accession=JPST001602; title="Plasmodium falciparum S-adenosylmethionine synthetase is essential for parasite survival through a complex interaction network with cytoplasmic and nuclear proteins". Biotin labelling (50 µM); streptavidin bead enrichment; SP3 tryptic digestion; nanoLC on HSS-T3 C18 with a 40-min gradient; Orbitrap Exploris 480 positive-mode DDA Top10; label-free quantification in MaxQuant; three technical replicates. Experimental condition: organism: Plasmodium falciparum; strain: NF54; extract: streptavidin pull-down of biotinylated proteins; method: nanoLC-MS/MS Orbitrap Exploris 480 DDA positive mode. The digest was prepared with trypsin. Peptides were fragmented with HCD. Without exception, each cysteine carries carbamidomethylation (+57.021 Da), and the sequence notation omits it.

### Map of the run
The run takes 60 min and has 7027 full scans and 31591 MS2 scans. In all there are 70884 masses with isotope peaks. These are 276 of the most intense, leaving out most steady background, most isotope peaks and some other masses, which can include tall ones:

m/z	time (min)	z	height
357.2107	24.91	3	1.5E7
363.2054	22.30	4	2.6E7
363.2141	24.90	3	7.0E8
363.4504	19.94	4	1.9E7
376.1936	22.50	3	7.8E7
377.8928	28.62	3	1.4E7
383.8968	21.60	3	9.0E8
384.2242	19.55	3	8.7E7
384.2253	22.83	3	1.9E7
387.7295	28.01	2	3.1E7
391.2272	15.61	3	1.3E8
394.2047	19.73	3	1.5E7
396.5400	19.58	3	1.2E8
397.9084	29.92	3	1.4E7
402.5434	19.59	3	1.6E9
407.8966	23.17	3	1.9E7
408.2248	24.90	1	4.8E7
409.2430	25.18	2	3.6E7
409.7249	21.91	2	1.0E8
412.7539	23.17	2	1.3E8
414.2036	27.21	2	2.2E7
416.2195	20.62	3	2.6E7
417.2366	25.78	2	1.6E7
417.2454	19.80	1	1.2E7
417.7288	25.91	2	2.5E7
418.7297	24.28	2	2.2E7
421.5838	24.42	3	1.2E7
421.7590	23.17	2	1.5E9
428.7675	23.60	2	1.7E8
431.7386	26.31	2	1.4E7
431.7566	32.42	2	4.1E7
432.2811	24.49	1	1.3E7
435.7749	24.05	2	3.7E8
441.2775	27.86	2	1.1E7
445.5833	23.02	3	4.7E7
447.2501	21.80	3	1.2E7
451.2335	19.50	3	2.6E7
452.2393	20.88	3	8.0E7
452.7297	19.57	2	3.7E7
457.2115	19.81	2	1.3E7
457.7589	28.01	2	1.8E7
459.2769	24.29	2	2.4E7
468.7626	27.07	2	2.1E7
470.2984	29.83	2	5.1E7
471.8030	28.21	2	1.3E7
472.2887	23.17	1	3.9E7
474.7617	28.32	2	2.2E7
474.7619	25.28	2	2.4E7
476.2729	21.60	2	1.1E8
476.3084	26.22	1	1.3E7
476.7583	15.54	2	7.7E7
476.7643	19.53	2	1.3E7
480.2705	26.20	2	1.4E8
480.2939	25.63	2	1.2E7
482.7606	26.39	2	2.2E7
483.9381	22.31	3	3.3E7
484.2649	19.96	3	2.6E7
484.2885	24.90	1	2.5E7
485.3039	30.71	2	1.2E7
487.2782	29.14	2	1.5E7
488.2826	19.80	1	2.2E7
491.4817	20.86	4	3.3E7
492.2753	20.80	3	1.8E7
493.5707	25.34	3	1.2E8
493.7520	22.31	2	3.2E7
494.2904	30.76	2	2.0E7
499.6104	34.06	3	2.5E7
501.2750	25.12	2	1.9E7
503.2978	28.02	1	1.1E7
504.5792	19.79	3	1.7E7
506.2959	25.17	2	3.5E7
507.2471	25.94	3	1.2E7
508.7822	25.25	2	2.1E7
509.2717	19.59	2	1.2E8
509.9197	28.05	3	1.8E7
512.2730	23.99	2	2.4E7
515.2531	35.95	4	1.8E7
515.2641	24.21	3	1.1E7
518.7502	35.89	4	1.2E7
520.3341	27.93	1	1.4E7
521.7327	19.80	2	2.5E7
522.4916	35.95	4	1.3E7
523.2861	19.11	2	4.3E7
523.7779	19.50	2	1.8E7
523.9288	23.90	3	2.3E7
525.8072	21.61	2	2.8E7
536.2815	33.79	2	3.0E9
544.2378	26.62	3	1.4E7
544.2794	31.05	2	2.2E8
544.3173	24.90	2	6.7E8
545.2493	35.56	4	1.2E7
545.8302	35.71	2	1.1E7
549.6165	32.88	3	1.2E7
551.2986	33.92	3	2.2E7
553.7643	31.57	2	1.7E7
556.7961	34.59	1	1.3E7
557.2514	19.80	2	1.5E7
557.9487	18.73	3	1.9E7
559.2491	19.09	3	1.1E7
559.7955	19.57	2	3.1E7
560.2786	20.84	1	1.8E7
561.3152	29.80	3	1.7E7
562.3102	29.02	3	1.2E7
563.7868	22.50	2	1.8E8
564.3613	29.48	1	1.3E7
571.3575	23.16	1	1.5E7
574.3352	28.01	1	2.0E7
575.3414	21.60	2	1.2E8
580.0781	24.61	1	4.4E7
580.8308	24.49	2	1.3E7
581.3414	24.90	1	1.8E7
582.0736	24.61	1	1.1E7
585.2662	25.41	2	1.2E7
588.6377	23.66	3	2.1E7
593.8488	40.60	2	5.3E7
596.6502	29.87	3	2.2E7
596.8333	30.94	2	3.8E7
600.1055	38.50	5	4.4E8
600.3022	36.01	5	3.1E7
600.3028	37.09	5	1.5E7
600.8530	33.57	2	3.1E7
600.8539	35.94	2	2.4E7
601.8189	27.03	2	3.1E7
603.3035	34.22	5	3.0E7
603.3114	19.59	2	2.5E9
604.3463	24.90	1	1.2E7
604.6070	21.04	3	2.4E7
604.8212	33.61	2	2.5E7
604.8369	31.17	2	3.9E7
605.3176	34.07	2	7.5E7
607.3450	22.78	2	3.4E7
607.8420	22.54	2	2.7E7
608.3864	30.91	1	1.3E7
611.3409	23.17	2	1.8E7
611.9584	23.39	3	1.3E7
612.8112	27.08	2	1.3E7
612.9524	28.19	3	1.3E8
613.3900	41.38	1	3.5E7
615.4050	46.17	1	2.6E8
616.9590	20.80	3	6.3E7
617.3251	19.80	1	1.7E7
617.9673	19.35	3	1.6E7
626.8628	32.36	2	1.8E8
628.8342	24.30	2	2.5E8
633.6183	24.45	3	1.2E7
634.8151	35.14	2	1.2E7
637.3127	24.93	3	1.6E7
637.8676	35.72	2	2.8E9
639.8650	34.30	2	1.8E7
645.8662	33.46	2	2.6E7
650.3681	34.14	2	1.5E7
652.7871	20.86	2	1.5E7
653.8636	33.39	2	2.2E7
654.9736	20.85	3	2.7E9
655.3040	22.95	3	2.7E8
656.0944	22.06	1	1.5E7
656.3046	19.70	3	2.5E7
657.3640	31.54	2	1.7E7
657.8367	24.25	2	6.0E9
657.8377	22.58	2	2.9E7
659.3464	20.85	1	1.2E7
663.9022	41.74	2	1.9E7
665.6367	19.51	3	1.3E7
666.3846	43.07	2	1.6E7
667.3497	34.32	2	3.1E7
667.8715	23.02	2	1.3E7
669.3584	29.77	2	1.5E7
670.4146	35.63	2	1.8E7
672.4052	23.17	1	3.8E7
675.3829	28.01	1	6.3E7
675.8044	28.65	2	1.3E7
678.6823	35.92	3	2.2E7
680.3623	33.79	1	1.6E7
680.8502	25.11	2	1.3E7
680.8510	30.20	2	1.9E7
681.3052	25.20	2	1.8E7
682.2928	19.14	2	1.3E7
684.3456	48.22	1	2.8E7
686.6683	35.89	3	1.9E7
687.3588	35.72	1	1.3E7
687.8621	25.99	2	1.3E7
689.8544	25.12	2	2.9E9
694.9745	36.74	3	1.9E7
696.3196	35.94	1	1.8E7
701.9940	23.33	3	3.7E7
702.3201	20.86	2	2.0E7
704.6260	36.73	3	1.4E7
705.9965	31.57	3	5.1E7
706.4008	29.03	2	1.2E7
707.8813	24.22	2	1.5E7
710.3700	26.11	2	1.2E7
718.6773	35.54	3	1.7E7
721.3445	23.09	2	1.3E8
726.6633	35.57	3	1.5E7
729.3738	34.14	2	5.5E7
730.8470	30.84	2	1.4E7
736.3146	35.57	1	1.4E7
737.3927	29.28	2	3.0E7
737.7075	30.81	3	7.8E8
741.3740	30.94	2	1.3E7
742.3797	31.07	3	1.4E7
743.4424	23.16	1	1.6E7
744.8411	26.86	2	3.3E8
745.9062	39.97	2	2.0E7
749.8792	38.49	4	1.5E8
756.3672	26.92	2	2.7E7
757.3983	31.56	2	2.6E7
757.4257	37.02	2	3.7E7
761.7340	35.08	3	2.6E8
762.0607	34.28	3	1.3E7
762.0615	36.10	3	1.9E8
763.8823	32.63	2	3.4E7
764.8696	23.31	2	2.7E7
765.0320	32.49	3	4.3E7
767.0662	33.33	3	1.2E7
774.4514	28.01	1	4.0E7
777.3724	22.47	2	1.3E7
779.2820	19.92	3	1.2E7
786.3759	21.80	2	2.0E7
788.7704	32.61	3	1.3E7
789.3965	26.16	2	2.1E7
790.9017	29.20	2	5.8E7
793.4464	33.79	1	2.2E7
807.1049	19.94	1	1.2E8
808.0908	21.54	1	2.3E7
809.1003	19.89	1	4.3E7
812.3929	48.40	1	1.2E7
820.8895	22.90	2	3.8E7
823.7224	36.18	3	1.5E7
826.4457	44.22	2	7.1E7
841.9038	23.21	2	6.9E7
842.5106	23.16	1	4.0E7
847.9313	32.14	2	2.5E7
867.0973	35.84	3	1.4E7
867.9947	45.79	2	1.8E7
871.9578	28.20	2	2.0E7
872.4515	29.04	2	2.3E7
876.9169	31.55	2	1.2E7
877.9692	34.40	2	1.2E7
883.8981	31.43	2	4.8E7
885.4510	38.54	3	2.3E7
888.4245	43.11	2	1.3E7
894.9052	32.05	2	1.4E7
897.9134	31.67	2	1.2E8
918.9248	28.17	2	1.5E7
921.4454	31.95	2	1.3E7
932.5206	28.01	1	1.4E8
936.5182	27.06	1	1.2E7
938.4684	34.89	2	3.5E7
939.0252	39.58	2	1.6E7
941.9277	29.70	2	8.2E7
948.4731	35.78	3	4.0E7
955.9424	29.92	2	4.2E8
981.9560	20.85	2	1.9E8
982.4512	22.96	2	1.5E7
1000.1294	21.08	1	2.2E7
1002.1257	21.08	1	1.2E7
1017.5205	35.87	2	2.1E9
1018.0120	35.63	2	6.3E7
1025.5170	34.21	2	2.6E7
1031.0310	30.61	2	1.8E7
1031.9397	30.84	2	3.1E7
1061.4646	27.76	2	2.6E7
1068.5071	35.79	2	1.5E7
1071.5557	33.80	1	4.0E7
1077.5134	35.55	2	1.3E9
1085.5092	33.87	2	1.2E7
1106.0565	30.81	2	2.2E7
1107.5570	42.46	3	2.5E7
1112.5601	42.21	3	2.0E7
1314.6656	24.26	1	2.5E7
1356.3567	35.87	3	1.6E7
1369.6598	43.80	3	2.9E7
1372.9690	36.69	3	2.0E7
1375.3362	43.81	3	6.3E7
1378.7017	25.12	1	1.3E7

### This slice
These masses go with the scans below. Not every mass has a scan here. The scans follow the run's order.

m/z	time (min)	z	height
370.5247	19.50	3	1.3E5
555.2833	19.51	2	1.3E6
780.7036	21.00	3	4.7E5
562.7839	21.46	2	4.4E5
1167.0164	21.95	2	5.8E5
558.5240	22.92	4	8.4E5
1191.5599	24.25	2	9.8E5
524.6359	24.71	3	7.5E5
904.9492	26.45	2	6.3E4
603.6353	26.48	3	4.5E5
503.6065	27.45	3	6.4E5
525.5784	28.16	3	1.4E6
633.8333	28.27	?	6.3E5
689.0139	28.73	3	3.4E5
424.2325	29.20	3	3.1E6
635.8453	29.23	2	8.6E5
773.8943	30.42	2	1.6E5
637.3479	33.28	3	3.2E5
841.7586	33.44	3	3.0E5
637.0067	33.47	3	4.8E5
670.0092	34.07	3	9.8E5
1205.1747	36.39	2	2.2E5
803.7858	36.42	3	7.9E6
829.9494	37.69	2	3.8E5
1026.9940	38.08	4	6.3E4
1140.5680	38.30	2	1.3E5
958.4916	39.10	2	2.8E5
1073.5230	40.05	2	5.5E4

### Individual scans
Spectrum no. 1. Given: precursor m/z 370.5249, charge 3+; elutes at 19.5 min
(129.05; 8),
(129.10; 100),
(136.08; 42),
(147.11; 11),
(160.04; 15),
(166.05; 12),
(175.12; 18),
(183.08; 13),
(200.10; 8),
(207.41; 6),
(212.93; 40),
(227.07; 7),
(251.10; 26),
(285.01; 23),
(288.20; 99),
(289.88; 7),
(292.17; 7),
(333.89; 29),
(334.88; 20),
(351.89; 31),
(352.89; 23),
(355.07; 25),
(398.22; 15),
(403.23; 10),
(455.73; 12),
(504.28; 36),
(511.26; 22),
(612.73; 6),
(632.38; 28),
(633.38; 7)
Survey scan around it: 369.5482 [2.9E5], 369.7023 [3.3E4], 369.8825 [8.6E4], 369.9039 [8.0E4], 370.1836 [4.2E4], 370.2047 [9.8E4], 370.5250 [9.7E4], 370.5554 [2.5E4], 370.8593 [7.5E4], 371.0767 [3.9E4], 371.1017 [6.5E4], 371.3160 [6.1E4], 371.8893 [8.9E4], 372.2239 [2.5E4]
Peptide call: AQDYKTDLR [almost certain, 99%]
Fragment ions:
288.20 → y2
136.08 → imm. Y
504.28 → y4
511.26 → y8-17^2
175.12 → y1
398.22 → y6^2
183.08 → b2-17
455.73 → y7^2
403.23 → y3
200.10 → b2
292.17 → internal YK

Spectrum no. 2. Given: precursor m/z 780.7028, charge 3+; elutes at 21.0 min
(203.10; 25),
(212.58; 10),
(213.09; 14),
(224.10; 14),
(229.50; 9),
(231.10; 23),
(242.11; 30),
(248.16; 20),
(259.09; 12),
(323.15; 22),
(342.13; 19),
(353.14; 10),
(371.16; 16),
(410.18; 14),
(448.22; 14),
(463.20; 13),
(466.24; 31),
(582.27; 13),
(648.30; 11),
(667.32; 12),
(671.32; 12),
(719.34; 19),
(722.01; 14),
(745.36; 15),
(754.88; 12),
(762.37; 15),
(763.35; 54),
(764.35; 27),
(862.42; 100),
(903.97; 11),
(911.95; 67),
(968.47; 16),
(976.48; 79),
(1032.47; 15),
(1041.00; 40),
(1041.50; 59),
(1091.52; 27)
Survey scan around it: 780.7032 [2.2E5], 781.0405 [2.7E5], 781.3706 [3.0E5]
Peptide call: ASTEEVSQERSENSIQVSMTK [highly likely, 90%]
Fragment ions:
862.42 → y15^2
976.48 → y17^2
911.95 → y16^2
1041.50 → y18^2 13C
1041.00 → y18^2
466.24 → y4
242.11 → b3-18
1091.52 → y19^2
203.10 → internal TE-28
231.10 → internal TE
248.16 → y2
371.16 → b4-18
213.09 → internal TE-18
448.22 → y4-18
754.88 → y13^2
259.09 → internal EE

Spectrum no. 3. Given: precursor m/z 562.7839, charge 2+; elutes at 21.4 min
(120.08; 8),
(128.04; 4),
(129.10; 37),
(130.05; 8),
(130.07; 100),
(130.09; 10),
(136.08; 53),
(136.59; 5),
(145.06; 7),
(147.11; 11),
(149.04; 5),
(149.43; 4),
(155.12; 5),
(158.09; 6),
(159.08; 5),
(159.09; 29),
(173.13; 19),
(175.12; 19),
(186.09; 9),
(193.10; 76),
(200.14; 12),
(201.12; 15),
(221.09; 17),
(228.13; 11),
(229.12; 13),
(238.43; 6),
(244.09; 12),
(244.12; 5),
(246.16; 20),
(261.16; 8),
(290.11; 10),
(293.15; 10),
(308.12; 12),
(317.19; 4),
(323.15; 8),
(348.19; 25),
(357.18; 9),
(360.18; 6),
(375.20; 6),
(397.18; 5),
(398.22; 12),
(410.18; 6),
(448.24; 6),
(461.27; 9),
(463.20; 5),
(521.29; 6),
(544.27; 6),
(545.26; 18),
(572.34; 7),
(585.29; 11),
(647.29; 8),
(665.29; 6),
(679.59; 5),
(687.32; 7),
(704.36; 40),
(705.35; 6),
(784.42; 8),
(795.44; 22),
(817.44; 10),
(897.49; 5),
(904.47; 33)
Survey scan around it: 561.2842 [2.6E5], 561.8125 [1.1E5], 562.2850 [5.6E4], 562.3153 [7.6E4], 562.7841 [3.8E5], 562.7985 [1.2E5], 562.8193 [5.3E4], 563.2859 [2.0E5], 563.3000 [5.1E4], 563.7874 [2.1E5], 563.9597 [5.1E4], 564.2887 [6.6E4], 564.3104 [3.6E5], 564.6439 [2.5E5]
Peptide call: GYSINEISNK [almost certain, 99%]
Fragment ions:
193.10 → a2
136.08 → imm. Y
704.36 → y6
129.10 → y1-18
904.47 → y8
348.19 → y3
221.09 → b2
308.12 → b3
147.11 → y1
290.11 → b3-18
817.44 → y7
130.09 → y1-17
357.18 → internal INE
461.27 → y4
261.16 → y2

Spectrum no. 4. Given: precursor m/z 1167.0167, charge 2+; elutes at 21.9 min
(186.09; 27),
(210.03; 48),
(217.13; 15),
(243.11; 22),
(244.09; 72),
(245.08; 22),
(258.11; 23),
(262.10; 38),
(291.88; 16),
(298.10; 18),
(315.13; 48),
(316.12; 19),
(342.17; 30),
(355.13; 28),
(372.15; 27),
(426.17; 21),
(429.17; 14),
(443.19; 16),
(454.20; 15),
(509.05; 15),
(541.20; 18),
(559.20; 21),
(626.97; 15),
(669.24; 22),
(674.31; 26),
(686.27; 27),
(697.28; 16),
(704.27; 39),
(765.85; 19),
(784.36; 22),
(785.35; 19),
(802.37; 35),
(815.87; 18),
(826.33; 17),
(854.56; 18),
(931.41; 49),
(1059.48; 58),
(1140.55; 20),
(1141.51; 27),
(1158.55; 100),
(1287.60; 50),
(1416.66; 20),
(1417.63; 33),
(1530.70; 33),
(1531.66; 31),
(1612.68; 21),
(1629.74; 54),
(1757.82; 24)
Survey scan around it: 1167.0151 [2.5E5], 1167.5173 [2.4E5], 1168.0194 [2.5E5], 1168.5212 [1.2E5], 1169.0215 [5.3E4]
Peptide call: VKMDAEQEQVEENVQNEANE [almost certain, 99%]
Fragment ions:
1158.55 → b10
244.09 → y2-18
1059.48 → b9
1629.74 → b14
1287.60 → b11
931.41 → b8
315.13 → y3-18
704.27 → y6
262.10 → y2
802.37 → b7
1530.70 → b13
1531.66 → y13
686.27 → y6-18
372.15 → internal QNE
186.09 → internal AN
1141.51 → b10-17
674.31 → b6
1757.82 → b15
258.11 → internal EQ
243.11 → internal QN
245.08 → y2-17
784.36 → b7-18
559.20 → y5-17
1140.55 → b10-18
765.85 → b13^2
316.12 → y3-17
785.35 → b7-17
443.19 → internal QNEA
429.17 → internal NEAN

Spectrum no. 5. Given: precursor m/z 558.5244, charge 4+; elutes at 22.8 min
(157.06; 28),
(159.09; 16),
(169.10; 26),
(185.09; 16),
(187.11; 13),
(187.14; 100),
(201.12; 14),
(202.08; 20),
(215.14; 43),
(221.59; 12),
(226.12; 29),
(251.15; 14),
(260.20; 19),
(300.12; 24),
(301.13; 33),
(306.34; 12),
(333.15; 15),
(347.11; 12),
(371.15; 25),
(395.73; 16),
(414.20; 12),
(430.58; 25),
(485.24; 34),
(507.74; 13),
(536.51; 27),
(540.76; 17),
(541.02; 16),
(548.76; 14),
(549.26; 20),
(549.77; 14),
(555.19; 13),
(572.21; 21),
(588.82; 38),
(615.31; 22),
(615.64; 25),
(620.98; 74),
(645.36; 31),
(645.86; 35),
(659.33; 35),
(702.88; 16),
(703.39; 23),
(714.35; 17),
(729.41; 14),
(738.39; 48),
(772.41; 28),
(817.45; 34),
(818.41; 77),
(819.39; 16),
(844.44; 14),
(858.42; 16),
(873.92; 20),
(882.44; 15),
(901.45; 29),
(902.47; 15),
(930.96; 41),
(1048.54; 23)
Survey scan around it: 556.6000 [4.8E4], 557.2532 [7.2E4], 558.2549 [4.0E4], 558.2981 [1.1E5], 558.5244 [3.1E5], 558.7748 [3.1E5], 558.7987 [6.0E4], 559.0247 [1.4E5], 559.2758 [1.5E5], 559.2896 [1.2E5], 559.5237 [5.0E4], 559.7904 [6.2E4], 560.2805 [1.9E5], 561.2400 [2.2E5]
Peptide call: APSDPQCADIKEECKELLK [almost certain, 99%]
Fragment ions:
187.14 → y3^2
818.41 → y13^2
620.98 → y15^3
738.39 → y12^2
930.96 → y15^2
588.82 → y9^2
659.33 → y16^3
645.86 → y10^2 13C
645.36 → y10^2
226.12 → internal PQ
169.10 → b2
430.58 → y10^3
371.15 → b4
300.12 → internal PSD
1048.54 → y8
873.92 → y14-17^2
260.20 → y2
540.76 → y18^4
185.09 → internal PS
702.88 → y11^2
395.73 → y6^2
541.02 → y18^4 13C
902.47 → y7-17
882.44 → y14^2

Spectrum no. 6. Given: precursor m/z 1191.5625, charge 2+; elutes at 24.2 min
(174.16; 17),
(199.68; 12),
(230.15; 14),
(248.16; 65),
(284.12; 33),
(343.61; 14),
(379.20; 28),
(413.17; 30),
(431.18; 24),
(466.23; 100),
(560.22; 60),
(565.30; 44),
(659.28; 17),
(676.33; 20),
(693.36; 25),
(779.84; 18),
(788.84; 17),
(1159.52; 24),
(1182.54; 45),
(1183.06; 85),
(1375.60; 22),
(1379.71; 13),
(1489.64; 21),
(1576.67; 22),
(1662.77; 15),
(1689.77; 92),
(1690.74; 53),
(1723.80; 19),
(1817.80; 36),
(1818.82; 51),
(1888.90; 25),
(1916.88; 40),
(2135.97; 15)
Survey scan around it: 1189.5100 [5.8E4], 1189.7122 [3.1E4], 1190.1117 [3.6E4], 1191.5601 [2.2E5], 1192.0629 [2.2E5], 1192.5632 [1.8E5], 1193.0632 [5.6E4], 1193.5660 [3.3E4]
Peptide call: [Acetyl]-ASTEEVSQERSENSIQVSMTK [almost certain, 99%]
Fragment ions:
466.23 → y4
1689.77 → b15
1183.06 → p-17^2
248.16 → y2
560.22 → b5
1182.54 → p-18^2
565.30 → y5
1916.88 → b17
1817.80 → b16
284.12 → b3-18
413.17 → b4-18
379.20 → y3
693.36 → y6
1159.52 → b10
431.18 → b4
1576.67 → b14
1375.60 → b12
1489.64 → b13
676.33 → y6-17
1723.80 → y15
779.84 → b14-18^2
659.28 → b6
788.84 → b14^2
230.15 → y2-18
1379.71 → y12

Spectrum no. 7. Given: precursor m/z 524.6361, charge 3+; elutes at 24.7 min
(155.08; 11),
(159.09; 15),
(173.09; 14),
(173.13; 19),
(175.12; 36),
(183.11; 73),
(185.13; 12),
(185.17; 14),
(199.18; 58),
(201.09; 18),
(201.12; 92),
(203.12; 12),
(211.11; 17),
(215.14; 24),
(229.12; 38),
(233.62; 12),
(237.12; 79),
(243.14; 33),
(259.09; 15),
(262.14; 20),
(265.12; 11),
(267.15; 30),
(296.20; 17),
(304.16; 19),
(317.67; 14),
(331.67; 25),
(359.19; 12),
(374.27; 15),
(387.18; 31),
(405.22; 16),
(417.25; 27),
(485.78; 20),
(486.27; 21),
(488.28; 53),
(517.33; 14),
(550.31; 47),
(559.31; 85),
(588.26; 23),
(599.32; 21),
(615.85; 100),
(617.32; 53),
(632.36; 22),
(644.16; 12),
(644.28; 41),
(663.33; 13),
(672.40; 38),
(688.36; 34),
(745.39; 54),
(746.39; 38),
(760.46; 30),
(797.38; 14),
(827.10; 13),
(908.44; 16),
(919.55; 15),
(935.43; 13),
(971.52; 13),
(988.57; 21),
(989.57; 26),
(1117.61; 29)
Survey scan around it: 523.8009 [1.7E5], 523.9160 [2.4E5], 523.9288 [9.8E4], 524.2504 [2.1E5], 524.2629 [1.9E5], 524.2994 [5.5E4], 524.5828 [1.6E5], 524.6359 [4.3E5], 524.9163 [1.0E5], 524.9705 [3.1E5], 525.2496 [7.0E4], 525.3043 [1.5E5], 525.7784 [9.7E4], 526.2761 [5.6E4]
Peptide call: EVIIEEVKEEVKK [almost certain, 99%]
Fragment ions:
615.85 → y10^2
201.12 → a2
559.31 → y9^2
550.31 → y9-18^2
672.40 → y11^2
229.12 → b2
760.46 → y6
1117.61 → y9
989.57 → y8 13C
632.36 → y5
988.57 → y8
485.78 → y8-18^2
211.11 → b2-18
374.27 → y3

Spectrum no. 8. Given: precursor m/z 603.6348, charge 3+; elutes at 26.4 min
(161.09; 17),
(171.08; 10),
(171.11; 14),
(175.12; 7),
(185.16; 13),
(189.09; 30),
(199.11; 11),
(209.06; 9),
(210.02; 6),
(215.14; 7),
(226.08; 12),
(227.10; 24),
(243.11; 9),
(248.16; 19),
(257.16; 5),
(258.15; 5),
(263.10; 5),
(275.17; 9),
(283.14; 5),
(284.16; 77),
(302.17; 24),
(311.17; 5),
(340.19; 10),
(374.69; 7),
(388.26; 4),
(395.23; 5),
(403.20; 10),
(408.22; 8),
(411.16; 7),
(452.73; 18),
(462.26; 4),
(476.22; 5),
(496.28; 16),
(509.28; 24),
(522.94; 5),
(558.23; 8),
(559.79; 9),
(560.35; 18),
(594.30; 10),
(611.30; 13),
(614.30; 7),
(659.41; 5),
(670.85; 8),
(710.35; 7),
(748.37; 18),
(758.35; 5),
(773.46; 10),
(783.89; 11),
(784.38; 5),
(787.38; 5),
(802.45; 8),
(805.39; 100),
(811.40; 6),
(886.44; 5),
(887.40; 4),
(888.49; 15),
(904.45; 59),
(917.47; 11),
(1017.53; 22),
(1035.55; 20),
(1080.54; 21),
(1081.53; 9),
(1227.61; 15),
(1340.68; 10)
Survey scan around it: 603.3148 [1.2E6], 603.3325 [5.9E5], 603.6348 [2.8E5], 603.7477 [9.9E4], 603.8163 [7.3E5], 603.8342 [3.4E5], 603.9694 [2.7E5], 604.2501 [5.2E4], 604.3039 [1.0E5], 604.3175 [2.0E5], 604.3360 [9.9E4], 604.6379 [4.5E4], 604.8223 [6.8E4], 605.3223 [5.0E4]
Peptide call: NQPELFYDEQELKR [highly likely, 90%]
Fragment ions:
1080.54 → y8
1227.61 → y9
226.08 → b2-17
917.47 → y7
783.89 → y12^2
1340.68 → y10
243.11 → b2
802.45 → y6
670.85 → y10^2
614.30 → y9^2
175.12 → y1
522.94 → y12^3
Likely co-fragmented peptide: STLVGHDTFTK/2 at m/z 603.31, with b2 189.09, y2 248.16, b3 302.17, y3 395.23, y4 496.28, y5 611.30, b7 710.35, y6 748.37, y7 805.39, b8 811.40, y8 904.45

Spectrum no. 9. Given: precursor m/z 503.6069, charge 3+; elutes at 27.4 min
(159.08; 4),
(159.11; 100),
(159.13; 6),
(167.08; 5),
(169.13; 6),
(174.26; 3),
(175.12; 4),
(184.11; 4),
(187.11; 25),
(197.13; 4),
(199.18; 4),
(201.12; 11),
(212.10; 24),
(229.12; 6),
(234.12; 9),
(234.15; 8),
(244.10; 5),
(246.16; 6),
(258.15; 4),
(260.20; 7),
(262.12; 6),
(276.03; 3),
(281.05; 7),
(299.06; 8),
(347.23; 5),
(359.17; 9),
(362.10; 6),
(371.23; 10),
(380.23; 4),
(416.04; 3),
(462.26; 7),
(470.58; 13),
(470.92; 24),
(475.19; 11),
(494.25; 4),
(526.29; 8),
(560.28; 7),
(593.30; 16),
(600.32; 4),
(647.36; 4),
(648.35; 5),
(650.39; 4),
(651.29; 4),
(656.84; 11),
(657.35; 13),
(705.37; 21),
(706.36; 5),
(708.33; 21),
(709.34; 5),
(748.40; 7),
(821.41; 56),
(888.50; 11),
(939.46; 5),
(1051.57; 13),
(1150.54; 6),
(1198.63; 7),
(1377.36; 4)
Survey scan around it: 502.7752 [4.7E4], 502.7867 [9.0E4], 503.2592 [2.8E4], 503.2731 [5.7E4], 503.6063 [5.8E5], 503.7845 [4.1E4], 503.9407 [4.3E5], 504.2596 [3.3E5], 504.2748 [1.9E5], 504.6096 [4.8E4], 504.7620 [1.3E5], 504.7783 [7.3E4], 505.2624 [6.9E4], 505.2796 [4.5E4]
Peptide call: VPNFYEEKELIK [almost certain, 99%]
Fragment ions:
705.37 → y11^2
470.58 → y11^3
657.35 → y10^2 13C
1051.57 → y8
888.50 → y7
656.84 → y10^2
371.23 → y6-18^2
526.29 → y8^2
1198.63 → y9
260.20 → y2
169.13 → a2
380.23 → y6^2
197.13 → b2
Likely co-fragmented peptide: SVLDMDISK/2 at m/z 504.26, with b2 187.11, y2 234.15, y3 347.23, y4 462.26, y5 593.30, y6 708.33, y7 821.41

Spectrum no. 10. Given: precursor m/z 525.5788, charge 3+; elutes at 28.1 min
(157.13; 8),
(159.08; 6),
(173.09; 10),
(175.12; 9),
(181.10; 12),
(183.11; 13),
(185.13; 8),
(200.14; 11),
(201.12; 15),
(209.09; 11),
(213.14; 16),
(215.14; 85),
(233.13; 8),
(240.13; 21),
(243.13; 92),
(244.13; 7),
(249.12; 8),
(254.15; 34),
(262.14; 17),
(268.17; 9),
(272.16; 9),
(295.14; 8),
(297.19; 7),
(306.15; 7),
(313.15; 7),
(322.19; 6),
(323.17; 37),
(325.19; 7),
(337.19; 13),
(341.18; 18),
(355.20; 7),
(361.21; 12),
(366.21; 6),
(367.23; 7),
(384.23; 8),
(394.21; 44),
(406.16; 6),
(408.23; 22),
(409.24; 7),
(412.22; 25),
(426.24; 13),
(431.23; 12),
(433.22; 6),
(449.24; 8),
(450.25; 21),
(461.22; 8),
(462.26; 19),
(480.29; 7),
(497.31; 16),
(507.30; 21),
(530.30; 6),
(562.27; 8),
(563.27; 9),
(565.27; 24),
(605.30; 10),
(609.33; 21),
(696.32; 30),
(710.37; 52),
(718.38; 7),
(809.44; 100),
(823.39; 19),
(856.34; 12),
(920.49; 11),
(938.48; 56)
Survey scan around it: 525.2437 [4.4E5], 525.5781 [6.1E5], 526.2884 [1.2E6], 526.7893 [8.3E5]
Peptide call: unidentified
Part of the spectrum fits: IEVTFTVDK/2 at m/z 526.29, with b2 243.13, y2 262.14, y3 361.21, y5 609.33, y6 710.37, y7 809.44, y8 938.48

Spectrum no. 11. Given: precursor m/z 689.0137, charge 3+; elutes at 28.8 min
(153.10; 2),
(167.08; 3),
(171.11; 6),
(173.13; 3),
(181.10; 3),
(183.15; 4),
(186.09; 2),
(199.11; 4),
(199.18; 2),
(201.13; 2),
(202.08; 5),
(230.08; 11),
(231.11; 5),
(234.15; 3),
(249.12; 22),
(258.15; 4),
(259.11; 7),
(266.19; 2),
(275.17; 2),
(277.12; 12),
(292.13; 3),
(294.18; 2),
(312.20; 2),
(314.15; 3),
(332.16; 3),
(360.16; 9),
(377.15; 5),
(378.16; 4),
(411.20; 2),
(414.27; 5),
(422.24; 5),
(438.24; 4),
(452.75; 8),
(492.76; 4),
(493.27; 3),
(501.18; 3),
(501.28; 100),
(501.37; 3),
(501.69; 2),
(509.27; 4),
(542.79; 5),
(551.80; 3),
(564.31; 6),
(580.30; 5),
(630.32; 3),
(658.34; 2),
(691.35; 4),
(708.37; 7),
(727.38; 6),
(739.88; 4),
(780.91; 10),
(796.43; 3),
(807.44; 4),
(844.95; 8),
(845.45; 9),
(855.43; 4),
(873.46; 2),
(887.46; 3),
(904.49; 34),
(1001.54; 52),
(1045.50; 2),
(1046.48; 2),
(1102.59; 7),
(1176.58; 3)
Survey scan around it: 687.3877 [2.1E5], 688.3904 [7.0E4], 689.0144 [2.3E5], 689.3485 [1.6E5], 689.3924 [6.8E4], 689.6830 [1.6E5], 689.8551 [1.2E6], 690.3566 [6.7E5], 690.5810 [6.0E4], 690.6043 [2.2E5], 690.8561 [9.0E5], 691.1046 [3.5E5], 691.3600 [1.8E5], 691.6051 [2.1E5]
Peptide call: NDFPLSSKFELEHSSISK [highly likely, 90%]
Fragment ions:
230.08 → b2
844.95 → y15^2
202.08 → a2
377.15 → b3
739.88 → y13^2
1176.58 → y10
796.43 → y14^2
234.15 → y2
658.34 → y6
Likely co-fragmented peptide: EFTPPVQAAYQK/2 at m/z 689.86, with y2 275.17, b2 277.12, b3 378.16, y3 438.24, y4 509.27, y6 708.37, y7 807.44, y8 904.49, y9 1001.54, y10 1102.59

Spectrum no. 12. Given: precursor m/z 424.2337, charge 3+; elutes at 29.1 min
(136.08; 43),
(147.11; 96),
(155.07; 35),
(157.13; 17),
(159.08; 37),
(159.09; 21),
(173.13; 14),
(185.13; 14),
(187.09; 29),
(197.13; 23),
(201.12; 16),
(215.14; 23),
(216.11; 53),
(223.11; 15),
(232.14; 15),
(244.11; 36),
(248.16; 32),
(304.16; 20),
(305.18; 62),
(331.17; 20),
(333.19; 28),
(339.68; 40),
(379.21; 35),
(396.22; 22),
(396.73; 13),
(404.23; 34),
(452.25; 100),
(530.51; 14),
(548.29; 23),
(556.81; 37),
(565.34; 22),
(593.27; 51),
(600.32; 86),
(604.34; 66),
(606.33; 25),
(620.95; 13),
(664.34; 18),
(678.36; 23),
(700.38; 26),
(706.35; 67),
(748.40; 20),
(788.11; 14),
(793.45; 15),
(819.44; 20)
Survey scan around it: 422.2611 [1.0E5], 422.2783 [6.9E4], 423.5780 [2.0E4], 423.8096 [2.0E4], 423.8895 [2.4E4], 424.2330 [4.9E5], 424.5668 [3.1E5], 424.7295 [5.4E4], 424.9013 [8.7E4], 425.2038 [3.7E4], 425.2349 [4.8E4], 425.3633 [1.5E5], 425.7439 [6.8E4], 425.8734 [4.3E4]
Peptide call: ASYRDLLFGTK [almost certain, 99%]
Fragment ions:
452.25 → y4
147.11 → y1
600.32 → y10^2
706.35 → b6
305.18 → y3
593.27 → b5
136.08 → imm. Y
159.08 → b2
556.81 → y9^2
248.16 → y2
548.29 → y9-17^2
678.36 → a6
565.34 → y5
819.44 → b7
793.45 → y7

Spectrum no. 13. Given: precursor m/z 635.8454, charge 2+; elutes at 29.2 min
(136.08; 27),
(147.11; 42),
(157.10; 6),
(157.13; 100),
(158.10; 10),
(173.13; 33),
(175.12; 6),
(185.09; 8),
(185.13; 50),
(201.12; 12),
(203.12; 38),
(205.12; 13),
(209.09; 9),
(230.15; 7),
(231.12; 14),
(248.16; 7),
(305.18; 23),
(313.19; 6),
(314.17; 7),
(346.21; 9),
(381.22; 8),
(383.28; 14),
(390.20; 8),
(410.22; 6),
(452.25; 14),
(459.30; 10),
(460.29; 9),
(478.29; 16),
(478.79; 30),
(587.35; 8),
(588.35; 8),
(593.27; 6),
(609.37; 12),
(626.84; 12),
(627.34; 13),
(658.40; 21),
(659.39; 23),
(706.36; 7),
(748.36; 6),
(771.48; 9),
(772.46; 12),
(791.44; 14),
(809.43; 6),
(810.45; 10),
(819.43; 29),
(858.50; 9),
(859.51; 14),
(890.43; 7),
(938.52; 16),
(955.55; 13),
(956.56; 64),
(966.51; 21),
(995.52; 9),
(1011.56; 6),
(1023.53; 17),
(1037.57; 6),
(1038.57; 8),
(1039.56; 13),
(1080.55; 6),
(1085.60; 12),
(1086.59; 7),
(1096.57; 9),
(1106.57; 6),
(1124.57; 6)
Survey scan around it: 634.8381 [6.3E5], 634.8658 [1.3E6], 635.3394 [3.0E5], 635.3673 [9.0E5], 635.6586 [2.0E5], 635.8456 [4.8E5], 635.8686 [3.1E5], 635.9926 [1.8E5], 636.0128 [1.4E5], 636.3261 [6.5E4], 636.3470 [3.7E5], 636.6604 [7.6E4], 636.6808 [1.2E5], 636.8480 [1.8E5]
The same neutral mass as scan 12, at another charge and at about the same time. Shared peaks include that scan's b5, b6, b7, y1, y2, y3 and y4.
Peptide call: ASYRDLLFGTK [almost certain, 99%]
Fragment ions:
147.11 → y1
819.43 → b7
136.08 → imm. Y
305.18 → y3
966.51 → b8
1023.53 → b9
452.25 → y4
791.44 → a7
627.34 → p-17^2
626.84 → p-18^2
1096.57 → a10
995.52 → a9
230.15 → y2-18
248.16 → y2
706.36 → b6
1106.57 → b10-18
1124.57 → b10
593.27 → b5
410.22 → b7^2

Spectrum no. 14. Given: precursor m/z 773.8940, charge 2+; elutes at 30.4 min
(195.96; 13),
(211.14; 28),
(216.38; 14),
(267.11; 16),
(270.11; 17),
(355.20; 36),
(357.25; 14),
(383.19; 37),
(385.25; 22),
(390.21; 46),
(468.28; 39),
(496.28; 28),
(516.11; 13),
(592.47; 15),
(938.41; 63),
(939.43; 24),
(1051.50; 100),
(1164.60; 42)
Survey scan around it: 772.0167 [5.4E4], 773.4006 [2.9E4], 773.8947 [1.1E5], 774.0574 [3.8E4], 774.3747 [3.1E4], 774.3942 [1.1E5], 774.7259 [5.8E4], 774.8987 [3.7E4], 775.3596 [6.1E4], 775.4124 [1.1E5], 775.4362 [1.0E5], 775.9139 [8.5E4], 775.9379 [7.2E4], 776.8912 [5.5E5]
Peptide call: N[Deamidated]GPLIIYENDNGVK [highly likely, 85%]
Fragment ions:
1051.50 → y9
1164.60 → y10
468.28 → a5
383.19 → b4
355.20 → a4
211.14 → internal PL
496.28 → b5
270.11 → b3

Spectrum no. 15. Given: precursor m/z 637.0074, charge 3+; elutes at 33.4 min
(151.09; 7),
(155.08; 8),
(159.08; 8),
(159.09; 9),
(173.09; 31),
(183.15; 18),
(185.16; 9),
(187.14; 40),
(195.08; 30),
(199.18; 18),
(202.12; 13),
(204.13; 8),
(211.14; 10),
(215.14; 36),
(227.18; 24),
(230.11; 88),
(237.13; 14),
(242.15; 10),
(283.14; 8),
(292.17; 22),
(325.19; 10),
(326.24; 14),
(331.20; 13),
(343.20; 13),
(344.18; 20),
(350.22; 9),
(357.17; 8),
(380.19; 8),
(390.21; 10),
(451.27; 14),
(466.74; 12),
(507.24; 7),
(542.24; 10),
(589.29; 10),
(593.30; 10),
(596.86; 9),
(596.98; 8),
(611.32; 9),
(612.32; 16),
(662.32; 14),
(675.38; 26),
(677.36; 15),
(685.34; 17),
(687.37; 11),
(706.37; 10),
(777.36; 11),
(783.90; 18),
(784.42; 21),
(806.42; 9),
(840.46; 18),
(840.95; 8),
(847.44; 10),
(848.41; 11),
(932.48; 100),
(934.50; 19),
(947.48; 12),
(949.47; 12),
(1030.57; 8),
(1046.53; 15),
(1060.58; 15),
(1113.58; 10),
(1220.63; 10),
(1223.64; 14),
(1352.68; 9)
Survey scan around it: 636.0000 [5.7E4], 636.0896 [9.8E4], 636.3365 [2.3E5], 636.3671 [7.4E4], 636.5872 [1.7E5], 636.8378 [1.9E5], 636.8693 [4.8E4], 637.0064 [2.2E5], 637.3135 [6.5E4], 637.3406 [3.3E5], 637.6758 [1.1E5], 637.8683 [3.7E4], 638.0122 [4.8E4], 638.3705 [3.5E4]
Peptide call: TQITLEYKPEISDMLK [almost certain, 99%]
Fragment ions:
932.48 → y8
230.11 → b2
344.18 → internal TLE
783.90 → y13^2
840.46 → y14^2
612.32 → y10^2
1060.58 → y9
1223.64 → y10
343.20 → b3
202.12 → a2
466.74 → y8^2
593.30 → y5
325.19 → b3-18
706.37 → y6
1352.68 → y11

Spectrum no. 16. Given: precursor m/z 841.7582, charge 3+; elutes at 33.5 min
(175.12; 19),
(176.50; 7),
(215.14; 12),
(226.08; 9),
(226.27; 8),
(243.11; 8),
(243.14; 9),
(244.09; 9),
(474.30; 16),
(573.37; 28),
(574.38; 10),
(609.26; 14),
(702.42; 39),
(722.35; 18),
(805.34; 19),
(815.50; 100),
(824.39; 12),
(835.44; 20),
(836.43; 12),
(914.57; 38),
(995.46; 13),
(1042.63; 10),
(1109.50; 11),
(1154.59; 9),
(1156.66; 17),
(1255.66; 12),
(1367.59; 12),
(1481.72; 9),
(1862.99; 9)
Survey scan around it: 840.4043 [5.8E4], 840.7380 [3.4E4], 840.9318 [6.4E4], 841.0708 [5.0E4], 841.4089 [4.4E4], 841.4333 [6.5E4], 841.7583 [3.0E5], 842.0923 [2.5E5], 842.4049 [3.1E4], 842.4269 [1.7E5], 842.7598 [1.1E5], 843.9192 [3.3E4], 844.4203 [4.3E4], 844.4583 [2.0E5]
Peptide call: IENDHIICNEENQVLEVSLVR [almost certain, 99%]
Fragment ions:
815.50 → y7
702.42 → y6
914.57 → y8
573.37 → y5
835.44 → b7
175.12 → y1
805.34 → b13^2
722.35 → b6
1156.66 → y10
474.30 → y4
609.26 → b5
995.46 → b8
215.14 → a2
1367.59 → b11
1109.50 → b9
1042.63 → y9
244.09 → internal EN
243.14 → b2
226.08 → internal EN-18
243.11 → internal NQ

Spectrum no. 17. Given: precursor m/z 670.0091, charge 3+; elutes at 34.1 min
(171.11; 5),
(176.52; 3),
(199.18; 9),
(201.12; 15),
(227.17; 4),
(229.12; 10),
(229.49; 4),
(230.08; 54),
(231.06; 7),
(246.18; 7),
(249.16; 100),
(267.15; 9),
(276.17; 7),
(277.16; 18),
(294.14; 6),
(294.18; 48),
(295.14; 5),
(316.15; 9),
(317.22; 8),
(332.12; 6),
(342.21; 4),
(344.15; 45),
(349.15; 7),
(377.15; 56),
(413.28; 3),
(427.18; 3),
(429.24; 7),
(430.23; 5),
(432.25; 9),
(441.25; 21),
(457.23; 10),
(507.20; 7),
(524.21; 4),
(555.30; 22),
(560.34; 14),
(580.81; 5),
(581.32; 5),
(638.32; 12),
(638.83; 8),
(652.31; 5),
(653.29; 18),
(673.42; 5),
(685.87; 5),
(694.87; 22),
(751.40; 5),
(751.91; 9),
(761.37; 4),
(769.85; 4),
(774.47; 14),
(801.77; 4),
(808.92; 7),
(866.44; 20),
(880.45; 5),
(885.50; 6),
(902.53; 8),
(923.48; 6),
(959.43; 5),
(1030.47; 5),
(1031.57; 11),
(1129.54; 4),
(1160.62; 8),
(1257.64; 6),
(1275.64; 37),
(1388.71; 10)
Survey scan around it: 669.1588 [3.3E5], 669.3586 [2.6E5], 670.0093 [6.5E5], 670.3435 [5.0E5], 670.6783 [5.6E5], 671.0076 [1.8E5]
Peptide call: YLDDLIDEEQTIKDAVK [almost certain, 99%]
Fragment ions:
249.16 → a2
344.15 → internal LDD
1275.64 → y11
694.87 → y12^2
866.44 → y15^2
277.16 → b2
201.12 → internal LD-28
560.34 → y5
774.47 → y7
638.32 → y11^2
1031.57 → y9
457.23 → internal LDDL
229.12 → internal LD
1388.71 → y12
432.25 → y4
199.18 → internal LI-28
1160.62 → y10
902.53 → y8
317.22 → y3
231.06 → internal DD
507.20 → b4
246.18 → y2
808.92 → y14^2
885.50 → y8-17
1257.64 → y11-18
751.40 → y13^2
673.42 → y6
685.87 → y12-18^2
959.43 → b8-18
581.32 → y10^2 13C
580.81 → y10^2
171.11 → internal AV
227.17 → internal LI

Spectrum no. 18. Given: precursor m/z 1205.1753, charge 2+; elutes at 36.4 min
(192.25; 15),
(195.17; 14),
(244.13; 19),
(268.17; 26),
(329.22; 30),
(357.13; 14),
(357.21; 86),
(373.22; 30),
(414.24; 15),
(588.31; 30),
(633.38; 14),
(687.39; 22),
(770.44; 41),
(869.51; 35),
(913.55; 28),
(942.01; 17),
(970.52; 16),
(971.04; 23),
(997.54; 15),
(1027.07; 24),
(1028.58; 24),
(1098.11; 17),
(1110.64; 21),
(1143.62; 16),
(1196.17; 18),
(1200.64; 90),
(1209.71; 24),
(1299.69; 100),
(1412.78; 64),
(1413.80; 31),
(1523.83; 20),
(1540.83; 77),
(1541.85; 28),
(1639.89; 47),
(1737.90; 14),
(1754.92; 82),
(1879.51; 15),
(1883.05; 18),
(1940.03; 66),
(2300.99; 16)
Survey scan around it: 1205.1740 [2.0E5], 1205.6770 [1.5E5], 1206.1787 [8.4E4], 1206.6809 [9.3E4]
Peptide call: LTAAIGKDVQIVGDDLLVTNPTR [almost certain, 99%]
Fragment ions:
1299.69 → y12
1200.64 → y11
357.21 → b4
1754.92 → y16
1540.83 → y14
1940.03 → y18
1412.78 → y13
1639.89 → y15
770.44 → b8
869.51 → b9
329.22 → a4
588.31 → y5
373.22 → y3
913.55 → y8
268.17 → b3-18
1028.58 → y9
1209.71 → b12
1027.07 → y19^2
687.39 → y6
1110.64 → b11
1523.83 → y14-17
244.13 → internal KD
1196.17 → p-18^2
1883.05 → y17
1098.11 → y21^2
942.01 → y17^2
970.52 → y18^2
1143.62 → y10
414.24 → internal IGKD
1737.90 → y16-17

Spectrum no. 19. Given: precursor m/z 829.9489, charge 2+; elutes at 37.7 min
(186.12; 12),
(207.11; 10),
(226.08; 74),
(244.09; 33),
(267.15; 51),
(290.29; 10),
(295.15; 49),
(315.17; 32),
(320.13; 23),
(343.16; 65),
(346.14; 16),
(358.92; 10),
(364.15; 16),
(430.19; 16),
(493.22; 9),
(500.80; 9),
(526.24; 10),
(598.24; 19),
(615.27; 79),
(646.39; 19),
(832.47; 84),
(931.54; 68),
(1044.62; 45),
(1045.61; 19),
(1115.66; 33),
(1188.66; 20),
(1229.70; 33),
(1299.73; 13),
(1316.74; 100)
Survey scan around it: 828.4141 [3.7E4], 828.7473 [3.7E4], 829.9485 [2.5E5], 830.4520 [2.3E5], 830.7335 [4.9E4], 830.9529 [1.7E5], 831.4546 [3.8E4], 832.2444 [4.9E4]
Peptide call: [Acetyl]-SNVSNALVWELTRK [almost certain, 99%]
Fragment ions:
1316.74 → y11
832.47 → y6
615.27 → b6
226.08 → b2-18
931.54 → y7
343.16 → b3
1044.62 → y8
244.09 → b2
1115.66 → y9
1229.70 → y10
315.17 → a3
646.39 → y5
598.24 → b6-17
430.19 → b4

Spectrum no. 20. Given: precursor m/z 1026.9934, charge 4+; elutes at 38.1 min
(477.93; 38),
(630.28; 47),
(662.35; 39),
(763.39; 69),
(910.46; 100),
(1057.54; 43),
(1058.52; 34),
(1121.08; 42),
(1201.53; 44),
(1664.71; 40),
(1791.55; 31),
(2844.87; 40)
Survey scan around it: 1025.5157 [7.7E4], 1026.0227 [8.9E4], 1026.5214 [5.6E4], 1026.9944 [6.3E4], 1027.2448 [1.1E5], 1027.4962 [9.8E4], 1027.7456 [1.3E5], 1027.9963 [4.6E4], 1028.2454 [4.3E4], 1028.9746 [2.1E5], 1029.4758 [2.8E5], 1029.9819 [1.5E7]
Peptide call: ENEDIENKGETLILGDNKIDVMNSNDFFFTTNSNVK [about even, 60%]
Fragment ions:
910.46 → y8
763.39 → y7
630.28 → b11^2
1057.54 → y9
662.35 → y6

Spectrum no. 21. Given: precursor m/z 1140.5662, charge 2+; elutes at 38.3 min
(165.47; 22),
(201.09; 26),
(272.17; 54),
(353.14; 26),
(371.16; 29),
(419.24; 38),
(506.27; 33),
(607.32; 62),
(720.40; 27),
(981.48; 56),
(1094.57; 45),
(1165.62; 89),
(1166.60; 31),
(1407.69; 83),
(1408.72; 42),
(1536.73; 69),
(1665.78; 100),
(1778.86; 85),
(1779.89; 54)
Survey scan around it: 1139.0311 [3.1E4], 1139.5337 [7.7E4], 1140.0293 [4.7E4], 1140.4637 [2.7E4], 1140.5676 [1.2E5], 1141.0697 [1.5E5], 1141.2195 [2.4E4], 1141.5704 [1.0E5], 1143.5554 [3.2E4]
Peptide call: EATSILEENQALCTITSFPR [almost certain, 99%]
Fragment ions:
1665.78 → y14
1165.62 → y10
1778.86 → y15
1407.69 → y12
1536.73 → y13
607.32 → y5
981.48 → y8
272.17 → y2
1094.57 → y9
419.24 → y3
506.27 → y4
371.16 → b4-18
720.40 → y6
201.09 → b2

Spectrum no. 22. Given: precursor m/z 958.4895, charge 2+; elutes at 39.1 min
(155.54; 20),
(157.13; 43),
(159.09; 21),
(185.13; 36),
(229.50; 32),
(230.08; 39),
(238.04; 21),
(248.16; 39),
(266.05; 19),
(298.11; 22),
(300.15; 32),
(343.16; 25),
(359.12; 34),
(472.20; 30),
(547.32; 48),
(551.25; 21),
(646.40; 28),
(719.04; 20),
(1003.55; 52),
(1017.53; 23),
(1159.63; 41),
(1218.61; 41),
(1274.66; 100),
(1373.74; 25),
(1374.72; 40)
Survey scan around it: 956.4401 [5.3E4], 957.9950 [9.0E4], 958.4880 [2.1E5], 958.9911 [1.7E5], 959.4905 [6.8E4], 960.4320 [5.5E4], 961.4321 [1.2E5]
Peptide call: ALDENVDGVELDVWLTK [almost certain, 99%]
Fragment ions:
1274.66 → y11
1003.55 → y8
547.32 → y4
157.13 → a2
1159.63 → y10
248.16 → y2
185.13 → b2
359.12 → internal DEN
300.15 → b3
472.20 → internal LDEN
646.40 → y5
343.16 → internal ENV
1373.74 → y12
159.09 → imm. W

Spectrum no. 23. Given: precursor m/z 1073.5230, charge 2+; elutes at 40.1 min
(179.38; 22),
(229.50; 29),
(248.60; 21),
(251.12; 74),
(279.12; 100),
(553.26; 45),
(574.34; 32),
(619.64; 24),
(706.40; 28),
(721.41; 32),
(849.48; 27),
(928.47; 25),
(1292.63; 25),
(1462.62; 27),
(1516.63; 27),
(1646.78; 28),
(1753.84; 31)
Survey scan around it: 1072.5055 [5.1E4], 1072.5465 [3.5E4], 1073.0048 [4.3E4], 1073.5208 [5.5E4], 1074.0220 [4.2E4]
Peptide call: MFIGSTSEDNTLQFWQLK selected as M+1 [highly likely, 90%]
Fragment ions:
279.12 → b2
251.12 → a2
721.41 → y5
574.34 → y4
1753.84 → y15
849.48 → y6

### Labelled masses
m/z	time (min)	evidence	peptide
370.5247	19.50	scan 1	AQDYKTDLR
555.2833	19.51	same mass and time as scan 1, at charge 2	AQDYKTDLR
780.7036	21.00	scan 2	ASTEEVSQERSENSIQVSMTK
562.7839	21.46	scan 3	GYSINEISNK
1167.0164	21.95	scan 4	VKMDAEQEQVEENVQNEANE
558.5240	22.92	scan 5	APSDPQCADIKEECKELLK
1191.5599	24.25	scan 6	[Acetyl]-ASTEEVSQERSENSIQVSMTK
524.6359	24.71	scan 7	EVIIEEVKEEVKK
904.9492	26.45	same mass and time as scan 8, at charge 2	NQPELFYDEQELKR
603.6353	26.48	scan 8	NQPELFYDEQELKR
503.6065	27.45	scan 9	VPNFYEEKELIK
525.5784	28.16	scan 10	unassigned
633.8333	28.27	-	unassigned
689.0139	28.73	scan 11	NDFPLSSKFELEHSSISK
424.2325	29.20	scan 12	ASYRDLLFGTK
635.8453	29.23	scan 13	ASYRDLLFGTK
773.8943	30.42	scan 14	N[Deamidated]GPLIIYENDNGVK
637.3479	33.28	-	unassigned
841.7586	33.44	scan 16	IENDHIICNEENQVLEVSLVR
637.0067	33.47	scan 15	TQITLEYKPEISDMLK
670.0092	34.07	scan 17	YLDDLIDEEQTIKDAVK
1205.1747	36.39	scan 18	LTAAIGKDVQIVGDDLLVTNPTR
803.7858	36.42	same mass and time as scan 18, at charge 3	LTAAIGKDVQIVGDDLLVTNPTR
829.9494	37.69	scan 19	[Acetyl]-SNVSNALVWELTRK
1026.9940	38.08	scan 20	ENEDIENKGETLILGDNKIDVMNSNDFFFTTNSNVK (uncertain)
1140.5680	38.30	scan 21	EATSILEENQALCTITSFPR
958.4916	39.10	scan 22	ALDENVDGVELDVWLTK
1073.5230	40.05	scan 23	MFIGSTSEDNTLQFWQLK selected as M+1